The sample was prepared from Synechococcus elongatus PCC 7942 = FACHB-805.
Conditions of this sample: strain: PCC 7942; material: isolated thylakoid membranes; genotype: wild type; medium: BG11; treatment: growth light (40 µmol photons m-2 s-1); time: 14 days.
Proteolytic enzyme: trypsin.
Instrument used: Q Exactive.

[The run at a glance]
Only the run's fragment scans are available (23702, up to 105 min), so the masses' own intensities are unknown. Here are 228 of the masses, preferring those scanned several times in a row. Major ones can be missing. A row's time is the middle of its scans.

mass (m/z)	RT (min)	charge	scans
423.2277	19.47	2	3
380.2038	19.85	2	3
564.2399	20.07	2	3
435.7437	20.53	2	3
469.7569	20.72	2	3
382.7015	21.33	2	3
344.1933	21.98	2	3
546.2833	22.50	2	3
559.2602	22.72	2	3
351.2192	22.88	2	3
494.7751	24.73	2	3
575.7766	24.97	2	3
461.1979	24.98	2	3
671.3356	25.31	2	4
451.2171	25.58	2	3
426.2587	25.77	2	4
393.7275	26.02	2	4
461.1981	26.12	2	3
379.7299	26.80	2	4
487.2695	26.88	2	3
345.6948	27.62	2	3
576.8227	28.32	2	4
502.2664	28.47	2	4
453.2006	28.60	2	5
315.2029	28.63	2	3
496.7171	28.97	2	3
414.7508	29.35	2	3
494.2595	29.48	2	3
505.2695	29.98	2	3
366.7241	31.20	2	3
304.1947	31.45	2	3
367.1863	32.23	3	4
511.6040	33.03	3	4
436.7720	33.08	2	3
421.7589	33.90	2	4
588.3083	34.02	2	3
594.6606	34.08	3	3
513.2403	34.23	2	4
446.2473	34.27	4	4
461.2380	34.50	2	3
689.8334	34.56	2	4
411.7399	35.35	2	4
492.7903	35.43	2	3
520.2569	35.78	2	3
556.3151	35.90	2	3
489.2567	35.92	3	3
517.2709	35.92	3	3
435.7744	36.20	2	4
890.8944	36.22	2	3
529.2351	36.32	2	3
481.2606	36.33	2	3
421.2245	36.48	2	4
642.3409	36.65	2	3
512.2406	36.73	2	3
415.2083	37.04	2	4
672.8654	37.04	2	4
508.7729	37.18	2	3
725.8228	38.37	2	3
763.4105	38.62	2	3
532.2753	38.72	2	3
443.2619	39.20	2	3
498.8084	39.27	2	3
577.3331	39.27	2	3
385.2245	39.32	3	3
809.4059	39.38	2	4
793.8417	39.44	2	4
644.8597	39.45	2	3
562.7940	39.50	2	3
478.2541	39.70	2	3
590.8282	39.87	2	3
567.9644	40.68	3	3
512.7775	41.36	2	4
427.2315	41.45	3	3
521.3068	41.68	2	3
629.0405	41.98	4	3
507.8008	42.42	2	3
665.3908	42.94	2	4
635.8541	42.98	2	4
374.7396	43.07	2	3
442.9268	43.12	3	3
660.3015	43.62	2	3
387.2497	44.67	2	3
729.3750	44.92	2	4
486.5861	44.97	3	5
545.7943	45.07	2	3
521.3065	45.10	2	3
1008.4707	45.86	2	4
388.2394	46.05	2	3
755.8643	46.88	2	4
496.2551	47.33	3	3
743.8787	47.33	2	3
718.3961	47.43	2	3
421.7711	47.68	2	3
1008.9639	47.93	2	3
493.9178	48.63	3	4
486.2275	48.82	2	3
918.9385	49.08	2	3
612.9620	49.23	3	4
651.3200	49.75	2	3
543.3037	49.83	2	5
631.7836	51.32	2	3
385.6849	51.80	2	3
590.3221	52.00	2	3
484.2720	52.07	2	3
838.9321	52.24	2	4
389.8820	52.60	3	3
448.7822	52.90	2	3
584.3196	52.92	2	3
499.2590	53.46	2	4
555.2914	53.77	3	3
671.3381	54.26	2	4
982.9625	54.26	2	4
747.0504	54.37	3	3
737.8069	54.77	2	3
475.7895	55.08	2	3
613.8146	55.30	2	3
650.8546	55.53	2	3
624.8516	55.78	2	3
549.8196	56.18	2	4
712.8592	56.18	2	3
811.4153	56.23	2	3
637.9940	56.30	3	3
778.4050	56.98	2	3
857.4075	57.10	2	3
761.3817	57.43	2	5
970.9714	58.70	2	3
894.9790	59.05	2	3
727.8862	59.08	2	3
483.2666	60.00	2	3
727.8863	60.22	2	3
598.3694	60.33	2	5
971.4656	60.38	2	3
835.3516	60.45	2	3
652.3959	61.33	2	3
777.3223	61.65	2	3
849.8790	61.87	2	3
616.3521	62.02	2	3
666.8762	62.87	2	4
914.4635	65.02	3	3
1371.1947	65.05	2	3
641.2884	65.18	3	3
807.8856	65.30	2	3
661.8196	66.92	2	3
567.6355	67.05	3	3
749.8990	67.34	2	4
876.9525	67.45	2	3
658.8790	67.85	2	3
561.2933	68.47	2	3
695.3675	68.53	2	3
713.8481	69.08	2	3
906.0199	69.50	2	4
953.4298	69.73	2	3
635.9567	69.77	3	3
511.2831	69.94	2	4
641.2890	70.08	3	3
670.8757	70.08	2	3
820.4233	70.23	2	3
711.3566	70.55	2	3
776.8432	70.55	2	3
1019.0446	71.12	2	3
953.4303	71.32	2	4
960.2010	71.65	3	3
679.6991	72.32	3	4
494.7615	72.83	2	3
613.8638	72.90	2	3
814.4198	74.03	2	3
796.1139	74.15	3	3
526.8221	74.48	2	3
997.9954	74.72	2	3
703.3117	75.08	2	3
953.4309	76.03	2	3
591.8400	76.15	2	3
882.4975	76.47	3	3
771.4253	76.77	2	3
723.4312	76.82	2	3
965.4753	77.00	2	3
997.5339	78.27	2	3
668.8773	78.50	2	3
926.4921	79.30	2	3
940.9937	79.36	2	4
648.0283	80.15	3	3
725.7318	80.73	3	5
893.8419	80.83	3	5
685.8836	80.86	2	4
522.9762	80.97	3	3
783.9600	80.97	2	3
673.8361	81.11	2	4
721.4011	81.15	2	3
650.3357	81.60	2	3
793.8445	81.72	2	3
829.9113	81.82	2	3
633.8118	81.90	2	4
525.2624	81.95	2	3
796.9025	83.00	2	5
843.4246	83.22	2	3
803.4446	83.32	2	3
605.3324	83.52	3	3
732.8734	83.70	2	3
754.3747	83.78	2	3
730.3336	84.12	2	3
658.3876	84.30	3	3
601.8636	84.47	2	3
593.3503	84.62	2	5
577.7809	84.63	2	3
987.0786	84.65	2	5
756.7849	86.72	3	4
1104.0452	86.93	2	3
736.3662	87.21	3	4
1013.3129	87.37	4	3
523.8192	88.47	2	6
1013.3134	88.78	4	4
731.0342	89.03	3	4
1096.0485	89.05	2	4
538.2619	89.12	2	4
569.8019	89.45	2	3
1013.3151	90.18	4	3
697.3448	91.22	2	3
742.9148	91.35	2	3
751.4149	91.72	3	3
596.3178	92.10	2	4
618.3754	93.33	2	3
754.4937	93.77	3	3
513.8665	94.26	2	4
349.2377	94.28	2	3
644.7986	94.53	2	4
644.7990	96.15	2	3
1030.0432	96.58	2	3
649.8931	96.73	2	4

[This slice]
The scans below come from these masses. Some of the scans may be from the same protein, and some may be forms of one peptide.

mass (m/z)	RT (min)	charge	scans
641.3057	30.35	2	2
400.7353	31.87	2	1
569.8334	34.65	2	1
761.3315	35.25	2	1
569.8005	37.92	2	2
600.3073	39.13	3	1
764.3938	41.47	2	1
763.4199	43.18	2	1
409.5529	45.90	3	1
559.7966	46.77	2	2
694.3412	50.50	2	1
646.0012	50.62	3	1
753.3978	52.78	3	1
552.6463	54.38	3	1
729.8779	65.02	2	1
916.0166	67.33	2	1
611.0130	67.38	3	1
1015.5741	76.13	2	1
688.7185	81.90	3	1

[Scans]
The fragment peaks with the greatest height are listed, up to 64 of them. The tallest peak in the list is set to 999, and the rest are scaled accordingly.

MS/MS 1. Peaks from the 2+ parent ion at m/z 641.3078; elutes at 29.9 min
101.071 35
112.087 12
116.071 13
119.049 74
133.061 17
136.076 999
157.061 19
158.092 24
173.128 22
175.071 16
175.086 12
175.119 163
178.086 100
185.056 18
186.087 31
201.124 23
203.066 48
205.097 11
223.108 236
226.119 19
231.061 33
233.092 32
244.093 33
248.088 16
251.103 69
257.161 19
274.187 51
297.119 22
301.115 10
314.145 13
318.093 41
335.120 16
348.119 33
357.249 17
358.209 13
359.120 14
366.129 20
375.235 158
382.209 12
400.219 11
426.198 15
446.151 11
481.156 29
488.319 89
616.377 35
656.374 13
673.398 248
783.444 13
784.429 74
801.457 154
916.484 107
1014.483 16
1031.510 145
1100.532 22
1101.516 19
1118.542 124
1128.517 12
Possible peptides:
  YSDDQGQITVR (99%)
Fragment assignments:
101.07: imm Q
112.09: imm R-NH3
136.08: imm Y
158.09: y1-NH3+
173.13: int. TV-CO
175.07: int. SD-CO
175.12: y1+
185.06: int. SD-H2O
186.09: int. QG
201.12: int. TV
203.07: int. SD
223.11: a2+
231.06: int. DD
233.09: b2-H2O+
244.09: int. DQ
251.10: b2+
257.16: y2-NH3+
274.19: y2+
301.12: int. DQG
314.15: int. QGQ
318.09: int. SDD
348.12: b3-H2O+
358.21: y3-NH3+
359.12: int. DDQ
366.13: b3+
375.24: y3+
400.22: int. GQIT
446.15: int. SDDQ
481.16: b4+
488.32: y4+
616.38: y5+
656.37: y6-NH3+
673.40: y6+
783.44: y7-H2O+
784.43: y7-NH3+
801.46: y7+
916.48: y8+
1014.48: y9-NH3+
1031.51: y9+
1100.53: y10-H2O+
1101.52: y10-NH3+
1118.54: y10+

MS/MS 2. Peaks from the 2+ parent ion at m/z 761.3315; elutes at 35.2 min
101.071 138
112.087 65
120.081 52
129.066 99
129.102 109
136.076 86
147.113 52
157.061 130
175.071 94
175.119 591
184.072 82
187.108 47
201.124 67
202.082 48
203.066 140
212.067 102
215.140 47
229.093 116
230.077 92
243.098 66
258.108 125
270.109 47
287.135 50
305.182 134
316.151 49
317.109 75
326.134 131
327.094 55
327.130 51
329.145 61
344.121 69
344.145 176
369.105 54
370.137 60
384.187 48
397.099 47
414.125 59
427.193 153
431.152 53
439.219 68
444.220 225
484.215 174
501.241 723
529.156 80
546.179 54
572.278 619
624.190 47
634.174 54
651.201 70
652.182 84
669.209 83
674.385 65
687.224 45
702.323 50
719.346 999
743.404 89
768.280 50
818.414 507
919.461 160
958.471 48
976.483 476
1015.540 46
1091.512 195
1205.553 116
Possible peptides:
  SDNNDGTVFAGPGDR (99%)
Fragment assignments:
101.07: int. AG-CO
112.09: imm R-NH3
120.08: imm F
129.07: int. AG
175.07: a2+
175.12: y1+
201.12: int. TV
202.08: int. DN-CO
203.07: b2+
229.09: int. NN
230.08: int. DN
270.11: int. PGD
317.11: b3+
327.13: int. GPGD
344.12: int. DNN
414.13: b4-NH3+
427.19: y4-NH3+
431.15: b4+
444.22: y4+
484.22: y5-NH3+
501.24: y5+
529.16: b5-NH3+
546.18: b5+
572.28: y6+
687.22: b7-NH3+
702.32: y7-NH3+
719.35: y7+
818.41: y8+
919.46: y9+
958.47: y10-H2O+
976.48: y10+
1091.51: y11+
1205.55: y12+

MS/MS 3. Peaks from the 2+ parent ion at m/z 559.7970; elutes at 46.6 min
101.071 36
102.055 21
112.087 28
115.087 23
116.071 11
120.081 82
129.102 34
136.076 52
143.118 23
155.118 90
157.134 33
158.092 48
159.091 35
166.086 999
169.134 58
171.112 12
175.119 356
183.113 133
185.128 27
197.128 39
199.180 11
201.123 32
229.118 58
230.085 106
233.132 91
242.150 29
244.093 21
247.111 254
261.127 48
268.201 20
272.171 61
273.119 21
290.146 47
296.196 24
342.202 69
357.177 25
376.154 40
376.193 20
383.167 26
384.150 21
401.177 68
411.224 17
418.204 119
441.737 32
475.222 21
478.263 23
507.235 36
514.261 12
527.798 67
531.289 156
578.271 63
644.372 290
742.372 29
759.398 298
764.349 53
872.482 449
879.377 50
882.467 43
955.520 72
Possible peptides:
  VM[Oxidation]LDLIQDR (99%)
Fragment assignments:
101.07: imm Q
112.09: imm R-NH3
158.09: y1-NH3+
175.12: y1+
183.11: b2-CH4SO+
201.12: int. LD-CO
229.12: int. LD
233.13: int. M[Oxidation]L-CO
242.15: int. IQ
244.09: int. QD
247.11: b2+
261.13: int. M[Oxidation]L
273.12: y2-NH3+
290.15: y2+
296.20: b3-CH4SO+
342.20: int. LDL
357.18: int. IQD
376.15: int. M[Oxidation]LD
401.18: y3-NH3+
411.22: b4-CH4SO+
418.20: y3+
475.22: b4+
514.26: y4-NH3+
527.80: parent-CH4SO++
531.29: y4+
644.37: y5+
742.37: y6-NH3+
759.40: y6+
872.48: y7+
955.52: y8-CH4SO+

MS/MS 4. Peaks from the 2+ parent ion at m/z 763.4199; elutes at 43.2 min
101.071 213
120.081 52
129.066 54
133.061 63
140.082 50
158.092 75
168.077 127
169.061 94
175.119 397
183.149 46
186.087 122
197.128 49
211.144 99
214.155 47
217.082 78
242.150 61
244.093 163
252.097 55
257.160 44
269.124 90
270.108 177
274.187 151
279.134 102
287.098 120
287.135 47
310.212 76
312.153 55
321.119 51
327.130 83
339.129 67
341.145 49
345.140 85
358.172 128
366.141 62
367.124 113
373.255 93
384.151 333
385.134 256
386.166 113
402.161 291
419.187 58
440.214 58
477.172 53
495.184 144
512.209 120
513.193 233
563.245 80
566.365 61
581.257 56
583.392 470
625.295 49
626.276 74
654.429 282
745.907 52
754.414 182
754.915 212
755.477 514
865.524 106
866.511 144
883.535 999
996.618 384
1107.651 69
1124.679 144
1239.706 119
Possible peptides:
  QGTDQIQTAPLVVR (99%)
Fragment assignments:
101.07: a1+
158.09: a2+
168.08: b2-H2O+
169.06: b2-NH3+
175.12: y1+
183.15: int. PL-CO
186.09: b2+
211.14: int. PL
214.16: int. QI-CO
217.08: int. TD
242.15: int. QI
244.09: int. DQ
257.16: y2-NH3+
269.12: b3-H2O+
270.11: b3-NH3+
274.19: y2+
287.14: b3+
310.21: int. PLV
327.13: int. TDQ-H2O
345.14: int. TDQ
373.26: y3+
384.15: b4-H2O+
385.13: b4-NH3+
402.16: b4+
512.21: b5-H2O+
513.19: b5-NH3+
566.37: y5-NH3+
583.39: y5+
625.30: b6-H2O+
626.28: b6-NH3+
654.43: y6+
754.41: parent-H2O++
754.92: parent-H2O++ isotope
755.48: y7+
865.52: y8-H2O+
866.51: y8-NH3+
883.54: y8+
996.62: y9+
1107.65: y10-NH3+
1124.68: y10+
1239.71: y11+

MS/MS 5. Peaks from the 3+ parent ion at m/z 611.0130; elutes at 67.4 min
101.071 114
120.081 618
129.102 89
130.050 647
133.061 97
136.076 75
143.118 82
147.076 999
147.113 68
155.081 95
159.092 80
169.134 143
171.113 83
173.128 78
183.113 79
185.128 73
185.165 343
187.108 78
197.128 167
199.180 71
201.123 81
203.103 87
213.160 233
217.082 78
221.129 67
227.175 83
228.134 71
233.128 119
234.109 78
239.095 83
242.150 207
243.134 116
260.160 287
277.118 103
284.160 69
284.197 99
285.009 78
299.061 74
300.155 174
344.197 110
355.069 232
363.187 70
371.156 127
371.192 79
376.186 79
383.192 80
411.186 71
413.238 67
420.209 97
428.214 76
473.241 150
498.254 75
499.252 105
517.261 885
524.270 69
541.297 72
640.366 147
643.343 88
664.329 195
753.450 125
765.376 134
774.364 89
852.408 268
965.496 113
Possible peptides:
  LVLQEGILLSTFPGSEK (99%)
Fragment assignments:
101.07: imm Q
120.08: imm F
129.10: y1-H2O+
147.11: y1+
185.17: a2+
213.16: b2+
284.20: int. GIL
300.16: int. EGI
363.19: y3+
371.16: int. PGSE
371.19: int. LQE
383.19: y7++
413.24: int. EGIL
420.21: y4+
428.21: int. LQEG
499.25: y5-H2O+
517.26: y5+
640.37: b6+
664.33: y6+
753.45: b7+
765.38: y7+
852.41: y8+
965.50: y9+

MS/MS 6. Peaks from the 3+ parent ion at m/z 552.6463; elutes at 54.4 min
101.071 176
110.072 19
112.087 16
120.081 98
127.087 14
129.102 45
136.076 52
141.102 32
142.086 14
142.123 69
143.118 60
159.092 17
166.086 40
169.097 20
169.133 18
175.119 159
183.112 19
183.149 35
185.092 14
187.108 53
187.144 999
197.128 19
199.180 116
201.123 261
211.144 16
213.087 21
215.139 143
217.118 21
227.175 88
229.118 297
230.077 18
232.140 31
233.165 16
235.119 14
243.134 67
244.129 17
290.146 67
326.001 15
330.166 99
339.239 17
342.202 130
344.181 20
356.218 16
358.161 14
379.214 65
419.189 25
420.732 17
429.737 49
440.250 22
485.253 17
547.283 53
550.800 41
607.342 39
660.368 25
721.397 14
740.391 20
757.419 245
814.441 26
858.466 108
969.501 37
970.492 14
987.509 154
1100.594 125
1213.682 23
Possible peptides:
  TIDLLLETPIKEDR (99%)
Fragment assignments:
112.09: imm R-NH3
175.12: y1+
183.15: int. PI-CO
187.14: a2+
197.13: b2-H2O+
199.18: int. LL-CO
201.12: int. ID-CO
211.14: int. PI
215.14: b2+
227.18: int. LL
229.12: int. ID
243.13: int. LE
290.15: y2+
330.17: b3+
339.24: int. PIK
342.20: int. IDL
344.18: int. LET
356.22: int. LLE
379.21: y6++
419.19: y3+
420.73: y7-H2O++
429.74: y7++
485.25: y8-H2O++
547.28: y4+
550.80: y9++
607.34: y10++
660.37: y5+
721.40: y12++
740.39: y6-NH3+
757.42: y6+
858.47: y7+
969.50: y8-H2O+
970.49: y8-NH3+
987.51: y8+
1100.59: y9+
1213.68: y10+

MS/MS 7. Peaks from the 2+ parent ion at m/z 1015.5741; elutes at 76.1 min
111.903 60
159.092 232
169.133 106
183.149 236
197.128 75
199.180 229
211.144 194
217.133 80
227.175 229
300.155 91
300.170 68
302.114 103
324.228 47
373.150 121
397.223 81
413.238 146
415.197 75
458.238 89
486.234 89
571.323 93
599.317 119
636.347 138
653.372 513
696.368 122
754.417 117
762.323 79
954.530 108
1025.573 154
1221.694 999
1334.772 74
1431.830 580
Possible peptides:
  LLADWPIPVASLTPPLNGR (99%)
Fragment assignments:
159.09: imm W
169.13: int. PV-CO
183.15: int. PI-CO
197.13: int. PV
199.18: a2+
211.14: int. PI
227.18: b2+
300.16: int. LAD
302.11: int. DW
373.15: int. ADW
397.22: int. WPI
413.24: b4+
486.23: int. LADW
571.32: a5+
599.32: b5+
636.35: y6-NH3+
653.37: y6+
696.37: b6+
754.42: y7+
954.53: y9+
1025.57: y10+
1221.69: y12+
1334.77: y13+
1431.83: y14+

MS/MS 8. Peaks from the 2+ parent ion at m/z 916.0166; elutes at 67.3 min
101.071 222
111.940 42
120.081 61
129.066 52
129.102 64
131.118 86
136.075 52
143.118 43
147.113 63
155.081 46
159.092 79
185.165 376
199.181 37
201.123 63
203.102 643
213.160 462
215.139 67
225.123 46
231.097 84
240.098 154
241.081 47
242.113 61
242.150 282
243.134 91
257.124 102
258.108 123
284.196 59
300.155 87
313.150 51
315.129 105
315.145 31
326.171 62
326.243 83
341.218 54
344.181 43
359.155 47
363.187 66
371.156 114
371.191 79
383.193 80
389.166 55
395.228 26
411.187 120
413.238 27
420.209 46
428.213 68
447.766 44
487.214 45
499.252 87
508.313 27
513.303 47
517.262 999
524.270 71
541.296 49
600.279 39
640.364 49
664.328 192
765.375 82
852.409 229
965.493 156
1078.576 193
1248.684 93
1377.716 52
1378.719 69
The same neutral mass as scan 5, in a different charge state and at about the same time. Shared peaks include that scan's y1+, y3+, y4+, y5+, y6+, y7+, y8+ and y9+.
Possible peptides:
  LVLQEGILLSTFPGSEK (99%)
Fragment assignments:
101.07: imm Q
120.08: imm F
129.10: y1-H2O+
147.11: y1+
155.08: int. PG
185.17: a2+
201.12: int. LS
213.16: b2+
240.10: int. QE-H2O
242.11: int. PGS
242.15: int. LQ
258.11: int. QE
284.20: int. GIL
300.16: int. EGI
315.13: int. QEG
326.24: b3+
341.22: int. VLQ
363.19: y3+
371.16: int. PGSE
371.19: int. LQE
413.24: int. EGIL
420.21: y4+
428.21: int. LQEG
499.25: y5-H2O+
517.26: y5+
640.36: b6+
664.33: y6+
765.38: y7+
852.41: y8+
965.49: y9+
1078.58: y10+
1248.68: y12+
1377.72: y13+
1378.72: y13+ isotope

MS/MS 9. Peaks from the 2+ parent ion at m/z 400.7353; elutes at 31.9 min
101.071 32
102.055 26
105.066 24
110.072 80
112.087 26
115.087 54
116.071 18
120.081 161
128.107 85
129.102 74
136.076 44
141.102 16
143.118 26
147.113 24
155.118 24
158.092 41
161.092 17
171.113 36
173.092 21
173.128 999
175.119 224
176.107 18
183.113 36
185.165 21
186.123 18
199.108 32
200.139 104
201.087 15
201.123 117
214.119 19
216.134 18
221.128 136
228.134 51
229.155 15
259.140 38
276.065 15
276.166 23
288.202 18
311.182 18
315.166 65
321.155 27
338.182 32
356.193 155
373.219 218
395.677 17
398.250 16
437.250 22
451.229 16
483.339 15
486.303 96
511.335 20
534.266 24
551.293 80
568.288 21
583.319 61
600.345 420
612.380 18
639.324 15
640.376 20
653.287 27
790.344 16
Possible peptides:
  SINLPTR (99%)
Fragment assignments:
112.09: imm R-NH3
158.09: y1-NH3+
171.11: int. PT-CO
173.13: a2+
175.12: y1+
183.11: b2-H2O+
199.11: int. PT
200.14: int. IN-CO
201.12: b2+
228.13: int. IN
259.14: y2-NH3+
276.17: y2+
315.17: b3+
356.19: y3-NH3+
373.22: y3+
486.30: y4+
583.32: y5-NH3+
600.35: y5+

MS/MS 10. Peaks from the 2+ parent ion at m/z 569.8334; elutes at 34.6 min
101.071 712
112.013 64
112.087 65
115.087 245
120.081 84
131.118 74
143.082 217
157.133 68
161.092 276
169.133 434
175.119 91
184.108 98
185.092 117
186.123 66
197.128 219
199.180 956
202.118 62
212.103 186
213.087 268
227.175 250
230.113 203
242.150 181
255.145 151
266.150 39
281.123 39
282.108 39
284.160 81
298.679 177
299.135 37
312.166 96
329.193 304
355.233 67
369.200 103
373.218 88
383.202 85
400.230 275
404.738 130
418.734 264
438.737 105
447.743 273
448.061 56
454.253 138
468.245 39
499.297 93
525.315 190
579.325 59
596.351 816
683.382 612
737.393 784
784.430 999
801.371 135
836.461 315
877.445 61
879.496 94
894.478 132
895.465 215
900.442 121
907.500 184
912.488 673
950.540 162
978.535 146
Possible peptides:
  LLQTSPVAGPR (99%)
Fragment assignments:
101.07: imm Q
112.09: imm R-NH3
169.13: int. PV-CO
175.12: y1+
185.09: int. SP
197.13: int. PV
199.18: a2+
202.12: int. QT-CO
212.10: int. QT-H2O
227.18: b2+
230.11: int. QT
242.15: int. LQ
255.15: y2-NH3+
266.15: int. SPV-H2O
284.16: int. SPV
298.68: y6++
312.17: y3-NH3+
329.19: y3+
355.23: b3+
383.20: y4-NH3+
400.23: y4+
447.74: y9-H2O++
499.30: y5+
579.33: y6-NH3+
596.35: y6+
683.38: y7+
784.43: y8+
894.48: y9-H2O+
895.47: y9-NH3+
912.49: y9+

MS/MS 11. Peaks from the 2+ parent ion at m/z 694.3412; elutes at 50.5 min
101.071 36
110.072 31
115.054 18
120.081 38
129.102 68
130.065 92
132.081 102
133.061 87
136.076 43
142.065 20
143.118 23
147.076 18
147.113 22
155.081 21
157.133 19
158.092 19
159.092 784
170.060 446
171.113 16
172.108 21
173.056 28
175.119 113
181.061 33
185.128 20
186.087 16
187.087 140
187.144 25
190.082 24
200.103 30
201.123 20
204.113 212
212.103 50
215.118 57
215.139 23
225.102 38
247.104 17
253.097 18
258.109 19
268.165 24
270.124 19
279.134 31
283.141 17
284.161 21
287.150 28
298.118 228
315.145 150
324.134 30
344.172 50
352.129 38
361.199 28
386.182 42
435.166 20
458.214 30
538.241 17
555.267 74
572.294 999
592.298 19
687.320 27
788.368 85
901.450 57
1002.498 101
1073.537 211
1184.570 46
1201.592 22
Possible peptides:
  WQATLTDPNWR (99%)
Fragment assignments:
101.07: imm Q
158.09: y1-NH3+
159.09: imm W
172.11: int. QA-CO
175.12: y1+
187.14: int. TL-CO
200.10: int. QA
212.10: int. PN
215.14: int. TL
287.15: a2+
298.12: b2-NH3+
315.15: b2+
344.17: y2-NH3+
361.20: y2+
386.18: b3+
458.21: y3-NH3+
555.27: y4-NH3+
572.29: y4+
592.30: y10-H2O++
687.32: y5+
788.37: y6+
901.45: y7+
1002.50: y8+
1073.54: y9+
1184.57: y10-NH3+
1201.59: y10+

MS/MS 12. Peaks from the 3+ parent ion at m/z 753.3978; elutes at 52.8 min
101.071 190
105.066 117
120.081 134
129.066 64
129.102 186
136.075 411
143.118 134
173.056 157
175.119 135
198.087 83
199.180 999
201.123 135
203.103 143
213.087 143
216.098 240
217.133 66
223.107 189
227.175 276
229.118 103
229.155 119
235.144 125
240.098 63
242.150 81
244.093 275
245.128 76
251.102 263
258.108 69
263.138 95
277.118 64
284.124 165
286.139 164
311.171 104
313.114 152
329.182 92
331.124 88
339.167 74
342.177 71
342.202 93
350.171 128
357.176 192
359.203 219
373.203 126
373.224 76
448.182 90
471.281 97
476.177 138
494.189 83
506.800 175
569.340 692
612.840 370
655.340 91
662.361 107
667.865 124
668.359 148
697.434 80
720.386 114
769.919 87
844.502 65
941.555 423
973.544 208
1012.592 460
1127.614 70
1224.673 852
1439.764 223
Possible peptides:
  ILDGASYVSQPDAPFKPLPSR (99%)
Fragment assignments:
101.07: imm Q
120.08: imm F
129.07: int. GA
136.08: imm Y
173.06: int. DG
175.12: y1+
198.09: int. SQ-H2O
199.18: a2+
201.12: int. LD-CO
213.09: int. PD
216.10: int. SQ
217.13: int. PF-CO
223.11: int. SY-CO
227.18: b2+
229.12: int. LD
235.14: int. YV-CO
244.09: int. DGA
245.13: int. PF
251.10: int. SY
263.14: int. YV
284.12: int. PDA
286.14: int. LDG
331.12: int. DGAS
342.18: y3-NH3+
342.20: b3+
350.17: int. SYV
357.18: int. LDGA
359.20: y3+
373.22: int. PFK
471.28: y8++
506.80: y9++
569.34: y5+
612.84: y11++
667.87: y12-H2O++
668.36: y12-NH3++
697.43: y6+
720.39: y13++
769.92: y14++
844.50: y7+
941.56: y8+
1012.59: y9+
1127.61: y10+
1224.67: y11+
1439.76: y13+

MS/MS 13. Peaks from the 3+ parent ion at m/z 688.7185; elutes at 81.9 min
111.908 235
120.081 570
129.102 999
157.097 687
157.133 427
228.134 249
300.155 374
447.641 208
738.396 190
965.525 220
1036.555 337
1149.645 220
Possible peptides:
  GVAIDALQFLANLALNQHR (90%)
Fragment assignments:
120.08: imm F
129.10: a2+
157.10: b2+
228.13: b3+
300.16: int. AID
738.40: y6+
965.53: y8+
1036.56: y9+
1149.65: y10+

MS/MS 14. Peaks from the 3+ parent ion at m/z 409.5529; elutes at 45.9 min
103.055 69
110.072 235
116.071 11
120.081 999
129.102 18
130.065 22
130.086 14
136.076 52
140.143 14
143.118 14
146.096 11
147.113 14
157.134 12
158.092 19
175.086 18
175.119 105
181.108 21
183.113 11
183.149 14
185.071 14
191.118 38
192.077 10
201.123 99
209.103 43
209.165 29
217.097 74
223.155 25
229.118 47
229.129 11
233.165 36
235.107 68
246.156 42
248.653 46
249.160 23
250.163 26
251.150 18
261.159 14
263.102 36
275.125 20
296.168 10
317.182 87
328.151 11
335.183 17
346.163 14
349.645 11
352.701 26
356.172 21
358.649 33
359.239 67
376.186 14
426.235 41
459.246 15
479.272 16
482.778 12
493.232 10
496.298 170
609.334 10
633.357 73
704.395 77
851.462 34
Possible peptides:
  FDLFAHHIAR (99%)
Fragment assignments:
110.07: imm H
120.08: imm F
158.09: y1-NH3+
175.12: y1+
181.11: int. AH-CO
201.12: int. DL-CO
209.10: int. AH
223.16: int. HI-CO
229.12: int. DL
229.13: y2-NH3+
233.17: int. LF-CO
235.11: a2+
246.16: y2+
248.65: y4++
251.15: int. HI
261.16: int. LF
263.10: b2+
275.13: int. HH
317.18: y5++
346.16: int. AHH
352.70: y6++
356.17: int. FAH
359.24: y3+
376.19: b3+
426.24: y7++
459.25: int. AHHI
479.27: y4-NH3+
482.78: y8++
493.23: int. FAHH
496.30: y4+
633.36: y5+
704.40: y6+
851.46: y7+

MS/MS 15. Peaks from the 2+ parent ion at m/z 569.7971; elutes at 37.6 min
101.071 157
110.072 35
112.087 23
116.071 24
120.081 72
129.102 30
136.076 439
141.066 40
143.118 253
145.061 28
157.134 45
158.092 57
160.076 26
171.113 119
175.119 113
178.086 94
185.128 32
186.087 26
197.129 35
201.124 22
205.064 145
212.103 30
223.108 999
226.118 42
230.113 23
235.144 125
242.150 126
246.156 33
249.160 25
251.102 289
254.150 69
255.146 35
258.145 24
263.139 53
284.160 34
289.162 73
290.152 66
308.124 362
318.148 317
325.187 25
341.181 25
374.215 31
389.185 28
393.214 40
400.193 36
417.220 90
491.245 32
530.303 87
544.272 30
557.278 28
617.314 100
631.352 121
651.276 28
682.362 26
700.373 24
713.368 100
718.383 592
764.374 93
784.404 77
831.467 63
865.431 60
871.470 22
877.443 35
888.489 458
Possible peptides:
  SYGISTLQGGR (99%)
Fragment assignments:
101.07: imm Q
112.09: imm R-NH3
136.08: imm Y
143.12: int. GI-CO
158.09: y1-NH3+
171.11: int. GI
175.12: y1+
186.09: int. QG
201.12: int. IS
223.11: a2+
242.15: int. LQ
251.10: b2+
258.15: int. GIS
289.16: y3+
308.12: b3+
400.19: y4-NH3+
417.22: y4+
530.30: y5+
631.35: y6+
700.37: y7-H2O+
718.38: y7+
831.47: y8+
871.47: y9-NH3+
888.49: y9+

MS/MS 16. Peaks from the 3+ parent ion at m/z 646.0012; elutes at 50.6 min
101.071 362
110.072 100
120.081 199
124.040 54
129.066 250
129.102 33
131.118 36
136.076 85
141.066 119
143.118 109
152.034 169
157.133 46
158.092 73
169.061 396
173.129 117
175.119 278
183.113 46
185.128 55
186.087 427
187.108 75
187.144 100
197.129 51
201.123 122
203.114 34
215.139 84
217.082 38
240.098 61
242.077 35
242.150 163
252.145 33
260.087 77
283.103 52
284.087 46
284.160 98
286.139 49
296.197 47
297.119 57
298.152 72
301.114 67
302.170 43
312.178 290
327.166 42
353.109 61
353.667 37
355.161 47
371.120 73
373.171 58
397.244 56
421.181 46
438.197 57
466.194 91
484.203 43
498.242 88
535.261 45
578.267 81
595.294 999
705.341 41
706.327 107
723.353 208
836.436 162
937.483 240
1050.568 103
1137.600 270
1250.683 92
Possible peptides:
  GQQGDSLLSLTLQPGEHR (99%)
Fragment assignments:
101.07: imm Q
110.07: imm H
158.09: a2+
169.06: b2-NH3+
173.13: int. SL-CO
175.12: y1+
183.11: int. SL-H2O
186.09: b2+
187.14: int. LT-CO
197.13: int. LT-H2O
201.12: int. SL
215.14: int. LT
242.08: int. GDS-H2O
242.15: int. LQ
260.09: int. GDS
284.16: int. SLT-H2O
297.12: b3-NH3+
298.15: y5++
301.11: int. QGD
302.17: int. SLT
312.18: y2+
353.67: y6-NH3++
373.17: int. GDSL
421.18: int. PGEH
498.24: y4+
578.27: y5-NH3+
595.29: y5+
705.34: y6-H2O+
706.33: y6-NH3+
723.35: y6+
836.44: y7+
937.48: y8+
1050.57: y9+
1137.60: y10+
1250.68: y11+

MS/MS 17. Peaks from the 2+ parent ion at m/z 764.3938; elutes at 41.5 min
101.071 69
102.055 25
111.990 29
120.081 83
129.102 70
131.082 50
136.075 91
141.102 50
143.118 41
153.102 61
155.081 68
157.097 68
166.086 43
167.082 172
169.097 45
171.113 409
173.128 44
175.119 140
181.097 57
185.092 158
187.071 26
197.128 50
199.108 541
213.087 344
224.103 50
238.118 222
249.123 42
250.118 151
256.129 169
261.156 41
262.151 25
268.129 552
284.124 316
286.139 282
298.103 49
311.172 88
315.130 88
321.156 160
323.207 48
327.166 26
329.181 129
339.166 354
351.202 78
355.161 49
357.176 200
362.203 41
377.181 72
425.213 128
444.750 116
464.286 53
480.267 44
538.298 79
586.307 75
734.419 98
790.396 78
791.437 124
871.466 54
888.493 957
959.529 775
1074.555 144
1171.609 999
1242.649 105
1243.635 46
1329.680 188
Possible peptides:
  TPSAPDAPGPVIYSR (99%)
Fragment assignments:
136.08: imm Y
141.10: int. AP-CO
155.08: int. PG
157.10: int. PS-CO
167.08: int. PS-H2O
169.10: int. AP
171.11: a2+
175.12: y1+
181.10: b2-H2O+
185.09: int. PS
187.07: int. DA
197.13: int. PV
199.11: b2+
213.09: int. PD
238.12: int. PSA-H2O
256.13: int. PSA
262.15: y2+
268.13: b3-H2O+
284.12: int. APD
286.14: b3+
329.18: a4+
339.17: b4-H2O+
351.20: int. PGPV
355.16: int. APDA
357.18: b4+
425.21: y3+
444.75: y8++
464.29: int. PGPVI
480.27: y9++
538.30: y4+
586.31: y11++
734.42: y6+
791.44: y7+
871.47: y8-NH3+
888.49: y8+
959.53: y9+
1074.56: y10+
1171.61: y11+
1242.65: y12+
1329.68: y13+

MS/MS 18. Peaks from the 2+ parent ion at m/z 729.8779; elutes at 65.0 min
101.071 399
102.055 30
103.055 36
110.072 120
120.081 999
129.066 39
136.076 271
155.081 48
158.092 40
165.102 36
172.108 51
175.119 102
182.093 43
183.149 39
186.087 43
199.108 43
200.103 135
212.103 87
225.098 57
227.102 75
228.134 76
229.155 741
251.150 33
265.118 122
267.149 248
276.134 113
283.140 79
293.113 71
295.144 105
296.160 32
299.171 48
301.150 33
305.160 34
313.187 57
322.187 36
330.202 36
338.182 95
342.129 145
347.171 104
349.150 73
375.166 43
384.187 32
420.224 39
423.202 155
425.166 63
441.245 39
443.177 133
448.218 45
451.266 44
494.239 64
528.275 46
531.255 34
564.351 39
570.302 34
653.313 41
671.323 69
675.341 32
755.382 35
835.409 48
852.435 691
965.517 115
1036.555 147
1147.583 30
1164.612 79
Possible peptides:
  FFQALPNATFFR (99%)
Fragment assignments:
101.07: imm Q
120.08: imm F
158.09: y1-NH3+
172.11: int. QA-CO
175.12: y1+
186.09: int. NA
200.10: int. QA
212.10: int. PN
267.15: a2+
276.13: int. FQ
283.14: int. PNA
295.14: b2+
305.16: y2-NH3+
313.19: int. QAL
322.19: y2+
347.17: int. FQA
384.19: int. PNAT
423.20: b3+
494.24: b4+
531.26: int. PNATF
570.30: y4+
755.38: y6+
835.41: y7-NH3+
852.44: y7+
965.52: y8+
1036.56: y9+
1147.58: y10-NH3+
1164.61: y10+

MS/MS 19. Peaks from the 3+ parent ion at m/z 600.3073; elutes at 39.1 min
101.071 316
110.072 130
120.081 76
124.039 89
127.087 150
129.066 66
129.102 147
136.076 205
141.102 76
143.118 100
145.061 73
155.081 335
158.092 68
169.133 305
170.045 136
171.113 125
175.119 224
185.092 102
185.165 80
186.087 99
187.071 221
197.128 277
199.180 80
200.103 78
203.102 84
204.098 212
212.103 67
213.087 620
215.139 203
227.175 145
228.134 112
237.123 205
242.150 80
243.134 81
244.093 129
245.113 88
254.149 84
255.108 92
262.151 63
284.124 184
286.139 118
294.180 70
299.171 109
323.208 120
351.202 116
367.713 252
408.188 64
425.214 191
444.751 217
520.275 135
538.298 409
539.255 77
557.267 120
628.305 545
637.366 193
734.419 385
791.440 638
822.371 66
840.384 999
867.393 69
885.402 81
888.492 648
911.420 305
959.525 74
Compared with scan 17, this peptide measures about 271.13 Da heavier. Shared peaks include scan 17's y2+, y3+, y4+, y6+, y7+, y8+, y8++ and y9+. Moved by the same mass: scan 17's b3+ to 557.27 (b5+ here), b4+ to 628.31 (b6+ here).
Possible peptides:
  DRTPSAPDAPGPVIYSR (99%)
Fragment assignments:
127.09: int. PG-CO
136.08: imm Y
155.08: int. PG
158.09: y1-NH3+
169.13: int. PV-CO
175.12: y1+
185.09: int. PS
187.07: int. DA
197.13: int. PV
213.09: int. PD
254.15: int. GPV
255.11: b2-NH3+
262.15: y2+
284.12: int. APD
286.14: int. TPS
351.20: int. PGPV
367.71: y6++
408.19: y3-NH3+
425.21: y3+
444.75: y8++
538.30: y4+
539.26: b5-H2O+
557.27: b5+
628.31: b6+
637.37: y5+
734.42: y6+
791.44: y7+
822.37: b8-H2O+
840.38: b8+
888.49: y8+
911.42: b9+
959.53: y9+

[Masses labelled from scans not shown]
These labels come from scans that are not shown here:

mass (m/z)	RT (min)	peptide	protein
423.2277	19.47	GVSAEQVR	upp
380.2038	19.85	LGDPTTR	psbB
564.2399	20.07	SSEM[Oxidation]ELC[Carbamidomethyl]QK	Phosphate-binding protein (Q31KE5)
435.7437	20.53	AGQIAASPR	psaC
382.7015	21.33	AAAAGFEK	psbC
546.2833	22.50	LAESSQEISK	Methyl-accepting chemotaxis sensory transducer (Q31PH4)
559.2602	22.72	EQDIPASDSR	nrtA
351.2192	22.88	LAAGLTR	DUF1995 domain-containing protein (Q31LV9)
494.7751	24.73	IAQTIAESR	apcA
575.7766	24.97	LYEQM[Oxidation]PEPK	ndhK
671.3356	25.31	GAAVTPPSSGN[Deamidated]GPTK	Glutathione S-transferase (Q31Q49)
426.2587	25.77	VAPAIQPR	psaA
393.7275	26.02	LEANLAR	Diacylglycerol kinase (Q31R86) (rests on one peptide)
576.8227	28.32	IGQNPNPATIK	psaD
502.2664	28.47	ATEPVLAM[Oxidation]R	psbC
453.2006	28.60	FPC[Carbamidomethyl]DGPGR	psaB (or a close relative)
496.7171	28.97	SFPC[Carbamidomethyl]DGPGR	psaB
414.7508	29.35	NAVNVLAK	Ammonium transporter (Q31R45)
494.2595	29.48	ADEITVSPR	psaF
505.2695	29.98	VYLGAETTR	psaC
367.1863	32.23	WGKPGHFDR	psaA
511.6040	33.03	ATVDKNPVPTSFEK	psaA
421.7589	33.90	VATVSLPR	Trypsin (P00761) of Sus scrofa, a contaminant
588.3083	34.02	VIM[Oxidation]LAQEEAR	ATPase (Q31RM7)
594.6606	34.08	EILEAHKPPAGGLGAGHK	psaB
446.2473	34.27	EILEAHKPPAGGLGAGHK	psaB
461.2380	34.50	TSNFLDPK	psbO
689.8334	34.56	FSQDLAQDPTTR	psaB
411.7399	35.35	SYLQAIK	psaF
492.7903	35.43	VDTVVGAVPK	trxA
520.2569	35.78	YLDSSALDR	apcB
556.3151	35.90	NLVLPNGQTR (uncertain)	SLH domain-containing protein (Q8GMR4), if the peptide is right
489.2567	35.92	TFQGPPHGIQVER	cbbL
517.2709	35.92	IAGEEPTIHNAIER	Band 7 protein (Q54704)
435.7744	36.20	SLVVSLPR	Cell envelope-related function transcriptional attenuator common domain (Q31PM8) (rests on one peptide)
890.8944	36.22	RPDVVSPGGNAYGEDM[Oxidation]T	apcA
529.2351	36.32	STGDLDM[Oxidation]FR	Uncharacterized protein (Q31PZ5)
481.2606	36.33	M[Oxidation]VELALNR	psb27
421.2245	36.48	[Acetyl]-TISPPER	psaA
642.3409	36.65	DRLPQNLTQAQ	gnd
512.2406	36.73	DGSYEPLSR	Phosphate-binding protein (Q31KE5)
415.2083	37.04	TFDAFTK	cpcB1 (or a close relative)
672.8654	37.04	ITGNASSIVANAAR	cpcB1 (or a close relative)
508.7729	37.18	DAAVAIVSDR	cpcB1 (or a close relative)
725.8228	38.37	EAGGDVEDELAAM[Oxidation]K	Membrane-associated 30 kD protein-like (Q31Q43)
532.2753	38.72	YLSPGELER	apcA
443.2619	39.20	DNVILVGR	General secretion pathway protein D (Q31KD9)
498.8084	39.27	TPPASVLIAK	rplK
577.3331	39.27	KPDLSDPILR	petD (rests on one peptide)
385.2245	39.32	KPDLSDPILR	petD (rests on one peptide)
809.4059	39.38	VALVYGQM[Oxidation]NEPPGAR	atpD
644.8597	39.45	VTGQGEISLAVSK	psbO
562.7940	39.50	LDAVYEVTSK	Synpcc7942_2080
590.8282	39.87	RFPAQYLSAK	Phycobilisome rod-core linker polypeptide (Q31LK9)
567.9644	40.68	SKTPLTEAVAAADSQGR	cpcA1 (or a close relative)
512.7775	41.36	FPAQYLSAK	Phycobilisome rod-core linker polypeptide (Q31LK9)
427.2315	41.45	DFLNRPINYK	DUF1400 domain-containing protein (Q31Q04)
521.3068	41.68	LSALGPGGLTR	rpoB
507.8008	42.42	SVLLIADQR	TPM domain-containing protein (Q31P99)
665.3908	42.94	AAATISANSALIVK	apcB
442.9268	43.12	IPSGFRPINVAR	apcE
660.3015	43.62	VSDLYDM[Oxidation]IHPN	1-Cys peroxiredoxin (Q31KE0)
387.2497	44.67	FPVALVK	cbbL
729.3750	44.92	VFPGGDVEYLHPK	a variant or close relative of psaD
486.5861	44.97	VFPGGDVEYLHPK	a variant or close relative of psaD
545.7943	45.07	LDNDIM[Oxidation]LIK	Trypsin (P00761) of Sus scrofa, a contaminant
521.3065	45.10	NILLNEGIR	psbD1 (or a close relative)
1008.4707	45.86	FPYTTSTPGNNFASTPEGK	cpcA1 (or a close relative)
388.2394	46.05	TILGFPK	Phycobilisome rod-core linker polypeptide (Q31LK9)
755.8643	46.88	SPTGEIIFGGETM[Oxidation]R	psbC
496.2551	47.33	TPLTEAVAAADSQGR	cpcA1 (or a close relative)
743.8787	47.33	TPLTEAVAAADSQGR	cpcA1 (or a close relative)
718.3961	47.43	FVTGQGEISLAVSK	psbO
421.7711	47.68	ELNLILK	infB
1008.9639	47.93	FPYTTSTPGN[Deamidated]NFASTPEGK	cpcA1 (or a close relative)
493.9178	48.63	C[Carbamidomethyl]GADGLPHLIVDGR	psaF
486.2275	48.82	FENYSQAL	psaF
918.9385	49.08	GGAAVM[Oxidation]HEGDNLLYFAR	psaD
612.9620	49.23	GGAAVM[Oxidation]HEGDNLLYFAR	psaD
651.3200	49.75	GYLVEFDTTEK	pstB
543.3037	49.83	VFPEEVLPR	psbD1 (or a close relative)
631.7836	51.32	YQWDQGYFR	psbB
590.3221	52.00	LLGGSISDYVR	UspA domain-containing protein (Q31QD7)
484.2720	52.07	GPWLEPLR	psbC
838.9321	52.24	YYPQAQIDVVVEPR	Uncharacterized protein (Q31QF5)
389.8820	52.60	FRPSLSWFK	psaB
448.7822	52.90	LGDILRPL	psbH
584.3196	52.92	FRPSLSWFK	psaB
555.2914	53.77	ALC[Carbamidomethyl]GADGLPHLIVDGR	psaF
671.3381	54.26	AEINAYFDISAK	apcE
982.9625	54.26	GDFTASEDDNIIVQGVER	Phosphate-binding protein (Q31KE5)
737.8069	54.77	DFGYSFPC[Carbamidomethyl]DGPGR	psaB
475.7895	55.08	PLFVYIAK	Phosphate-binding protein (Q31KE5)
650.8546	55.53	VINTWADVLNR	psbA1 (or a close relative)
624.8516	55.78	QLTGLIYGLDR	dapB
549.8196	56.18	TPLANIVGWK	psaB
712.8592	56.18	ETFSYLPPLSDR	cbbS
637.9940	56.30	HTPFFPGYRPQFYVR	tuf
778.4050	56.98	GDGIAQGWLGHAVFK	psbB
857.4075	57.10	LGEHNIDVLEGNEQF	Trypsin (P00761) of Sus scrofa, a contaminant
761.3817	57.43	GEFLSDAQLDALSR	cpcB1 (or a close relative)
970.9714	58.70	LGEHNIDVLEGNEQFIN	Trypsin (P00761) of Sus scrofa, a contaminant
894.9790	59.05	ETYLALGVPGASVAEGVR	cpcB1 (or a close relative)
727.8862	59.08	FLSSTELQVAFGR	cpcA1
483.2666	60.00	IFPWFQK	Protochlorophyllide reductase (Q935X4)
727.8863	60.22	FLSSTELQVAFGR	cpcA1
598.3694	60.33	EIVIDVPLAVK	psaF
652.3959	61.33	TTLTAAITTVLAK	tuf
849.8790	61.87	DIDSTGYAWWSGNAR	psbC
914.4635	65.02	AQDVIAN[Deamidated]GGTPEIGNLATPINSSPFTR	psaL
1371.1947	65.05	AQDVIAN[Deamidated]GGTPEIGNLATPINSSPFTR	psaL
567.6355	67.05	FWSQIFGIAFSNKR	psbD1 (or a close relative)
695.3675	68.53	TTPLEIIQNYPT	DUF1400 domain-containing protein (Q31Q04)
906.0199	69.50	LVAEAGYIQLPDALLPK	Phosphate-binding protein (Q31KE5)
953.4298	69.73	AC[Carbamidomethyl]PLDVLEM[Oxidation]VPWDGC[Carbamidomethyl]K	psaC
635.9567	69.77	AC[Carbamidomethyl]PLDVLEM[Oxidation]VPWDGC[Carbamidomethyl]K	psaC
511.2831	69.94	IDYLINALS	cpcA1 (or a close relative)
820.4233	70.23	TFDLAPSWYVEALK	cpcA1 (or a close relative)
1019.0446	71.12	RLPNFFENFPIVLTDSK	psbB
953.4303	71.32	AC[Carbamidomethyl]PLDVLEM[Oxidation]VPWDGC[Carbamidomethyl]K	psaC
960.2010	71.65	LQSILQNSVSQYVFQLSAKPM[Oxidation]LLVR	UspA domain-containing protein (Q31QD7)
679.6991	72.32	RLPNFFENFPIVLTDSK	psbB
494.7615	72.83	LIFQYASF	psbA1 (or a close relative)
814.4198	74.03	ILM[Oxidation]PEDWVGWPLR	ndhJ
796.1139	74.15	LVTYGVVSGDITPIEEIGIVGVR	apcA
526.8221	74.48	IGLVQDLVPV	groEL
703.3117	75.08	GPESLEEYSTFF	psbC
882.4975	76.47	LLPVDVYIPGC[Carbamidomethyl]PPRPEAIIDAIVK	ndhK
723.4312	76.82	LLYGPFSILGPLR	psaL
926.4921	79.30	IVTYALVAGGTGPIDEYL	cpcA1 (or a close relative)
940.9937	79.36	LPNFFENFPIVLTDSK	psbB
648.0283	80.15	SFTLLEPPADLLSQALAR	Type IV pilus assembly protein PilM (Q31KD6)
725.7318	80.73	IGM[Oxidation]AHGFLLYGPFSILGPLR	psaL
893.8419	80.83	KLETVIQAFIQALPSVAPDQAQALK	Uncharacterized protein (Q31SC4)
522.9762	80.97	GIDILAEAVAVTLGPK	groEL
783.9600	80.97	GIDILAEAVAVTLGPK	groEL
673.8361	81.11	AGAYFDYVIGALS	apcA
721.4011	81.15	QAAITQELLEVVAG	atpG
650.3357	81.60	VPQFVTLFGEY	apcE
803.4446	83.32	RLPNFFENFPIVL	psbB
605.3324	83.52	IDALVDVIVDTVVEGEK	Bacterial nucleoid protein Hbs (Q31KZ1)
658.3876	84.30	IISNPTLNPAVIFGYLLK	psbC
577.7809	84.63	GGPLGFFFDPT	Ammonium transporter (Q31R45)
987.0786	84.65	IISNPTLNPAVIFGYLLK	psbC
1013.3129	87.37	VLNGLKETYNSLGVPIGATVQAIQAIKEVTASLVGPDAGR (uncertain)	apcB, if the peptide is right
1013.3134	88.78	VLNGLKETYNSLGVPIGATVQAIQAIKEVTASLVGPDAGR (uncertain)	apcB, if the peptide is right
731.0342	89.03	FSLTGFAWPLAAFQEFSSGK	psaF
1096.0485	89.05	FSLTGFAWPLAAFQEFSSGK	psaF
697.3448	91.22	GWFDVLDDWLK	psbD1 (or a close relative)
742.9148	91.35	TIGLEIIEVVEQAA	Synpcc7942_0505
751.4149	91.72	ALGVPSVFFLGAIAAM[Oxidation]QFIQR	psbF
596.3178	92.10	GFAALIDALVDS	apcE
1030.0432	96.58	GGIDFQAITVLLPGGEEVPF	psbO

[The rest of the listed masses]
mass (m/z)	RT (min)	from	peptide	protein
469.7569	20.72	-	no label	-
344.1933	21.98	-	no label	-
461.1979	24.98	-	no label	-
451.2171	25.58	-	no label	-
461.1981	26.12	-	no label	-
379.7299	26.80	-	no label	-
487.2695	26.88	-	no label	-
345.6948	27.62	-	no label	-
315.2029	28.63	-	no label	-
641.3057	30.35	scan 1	YSDDQGQITVR	DUF3370 domain-containing protein (Q31MT5)
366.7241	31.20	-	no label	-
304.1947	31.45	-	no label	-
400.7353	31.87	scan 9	SINLPTR	DUF3370 domain-containing protein (Q31MT5)
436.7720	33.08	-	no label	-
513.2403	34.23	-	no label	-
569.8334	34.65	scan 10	LLQTSPVAGPR	DUF3370 domain-containing protein (Q31MT5)
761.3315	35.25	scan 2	SDNNDGTVFAGPGDR	DUF3370 domain-containing protein (Q31MT5)
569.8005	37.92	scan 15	SYGISTLQGGR	DUF3370 domain-containing protein (Q31MT5)
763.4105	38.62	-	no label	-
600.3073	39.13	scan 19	DRTPSAPDAPGPVIYSR	DUF3370 domain-containing protein (Q31MT5)
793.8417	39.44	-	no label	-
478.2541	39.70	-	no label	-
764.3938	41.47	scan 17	TPSAPDAPGPVIYSR	DUF3370 domain-containing protein (Q31MT5)
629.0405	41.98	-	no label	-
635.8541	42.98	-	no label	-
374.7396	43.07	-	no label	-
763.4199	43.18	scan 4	QGTDQIQTAPLVVR	DUF3370 domain-containing protein (Q31MT5)
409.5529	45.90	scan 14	FDLFAHHIAR	DUF3370 domain-containing protein (Q31MT5)
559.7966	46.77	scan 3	VM[Oxidation]LDLIQDR	DUF3370 domain-containing protein (Q31MT5)
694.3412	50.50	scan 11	WQATLTDPNWR	DUF3370 domain-containing protein (Q31MT5)
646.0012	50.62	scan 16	GQQGDSLLSLTLQPGEHR	DUF3370 domain-containing protein (Q31MT5)
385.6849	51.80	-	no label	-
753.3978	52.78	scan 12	ILDGASYVSQPDAPFKPLPSR	DUF3370 domain-containing protein (Q31MT5)
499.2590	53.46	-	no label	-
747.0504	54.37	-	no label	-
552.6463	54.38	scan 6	TIDLLLETPIKEDR	DUF3370 domain-containing protein (Q31MT5)
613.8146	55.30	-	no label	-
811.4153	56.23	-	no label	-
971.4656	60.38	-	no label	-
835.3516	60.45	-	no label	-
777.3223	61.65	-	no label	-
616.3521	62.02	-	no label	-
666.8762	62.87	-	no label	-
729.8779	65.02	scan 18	FFQALPNATFFR	DUF3370 domain-containing protein (Q31MT5)
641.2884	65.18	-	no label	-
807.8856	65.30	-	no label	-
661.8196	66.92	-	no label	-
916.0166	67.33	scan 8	LVLQEGILLSTFPGSEK	DUF3370 domain-containing protein (Q31MT5)
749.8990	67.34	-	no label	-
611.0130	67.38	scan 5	LVLQEGILLSTFPGSEK	DUF3370 domain-containing protein (Q31MT5)
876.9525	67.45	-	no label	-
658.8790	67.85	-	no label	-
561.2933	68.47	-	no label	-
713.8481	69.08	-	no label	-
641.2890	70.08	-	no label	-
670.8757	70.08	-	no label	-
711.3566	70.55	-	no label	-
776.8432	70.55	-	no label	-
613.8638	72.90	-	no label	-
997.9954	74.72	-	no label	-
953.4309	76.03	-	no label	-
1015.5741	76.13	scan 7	LLADWPIPVASLTPPLNGR	DUF3370 domain-containing protein (Q31MT5)
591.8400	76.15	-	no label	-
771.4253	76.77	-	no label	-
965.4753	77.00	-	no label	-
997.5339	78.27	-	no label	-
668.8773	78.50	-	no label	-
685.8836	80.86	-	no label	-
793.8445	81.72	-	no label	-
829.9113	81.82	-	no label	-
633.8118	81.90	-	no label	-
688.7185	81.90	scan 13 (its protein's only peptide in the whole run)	GVAIDALQFLANLALNQHR	Single-stranded nucleic acid binding R3H (Q31MS1) (rests on one peptide)
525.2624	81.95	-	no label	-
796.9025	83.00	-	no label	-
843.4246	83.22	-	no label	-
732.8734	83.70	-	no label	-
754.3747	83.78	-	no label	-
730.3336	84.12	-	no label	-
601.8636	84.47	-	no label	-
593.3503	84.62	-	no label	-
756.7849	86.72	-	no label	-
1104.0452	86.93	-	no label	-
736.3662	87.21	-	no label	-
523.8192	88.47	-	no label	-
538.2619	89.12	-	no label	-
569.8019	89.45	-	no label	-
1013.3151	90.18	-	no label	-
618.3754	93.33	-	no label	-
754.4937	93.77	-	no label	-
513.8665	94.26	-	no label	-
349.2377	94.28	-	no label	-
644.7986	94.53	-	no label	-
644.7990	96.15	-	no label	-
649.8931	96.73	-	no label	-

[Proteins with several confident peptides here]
- Scans 1, 2, 3, 4, 5, 6, 7, 8, 9, 10, 11, 12, 14, 15, 16, 17, 18 and 19: 17 peptides of DUF3370 domain-containing protein (Synpcc7942_1604, Q31MT5). These scans cover residues 40-56, 71-80, 108-152, 154-160, 170-188, 228-255, 265-275, 287-311, 342-355, 363-374, 381-391 and 400-417 of its 450 residues.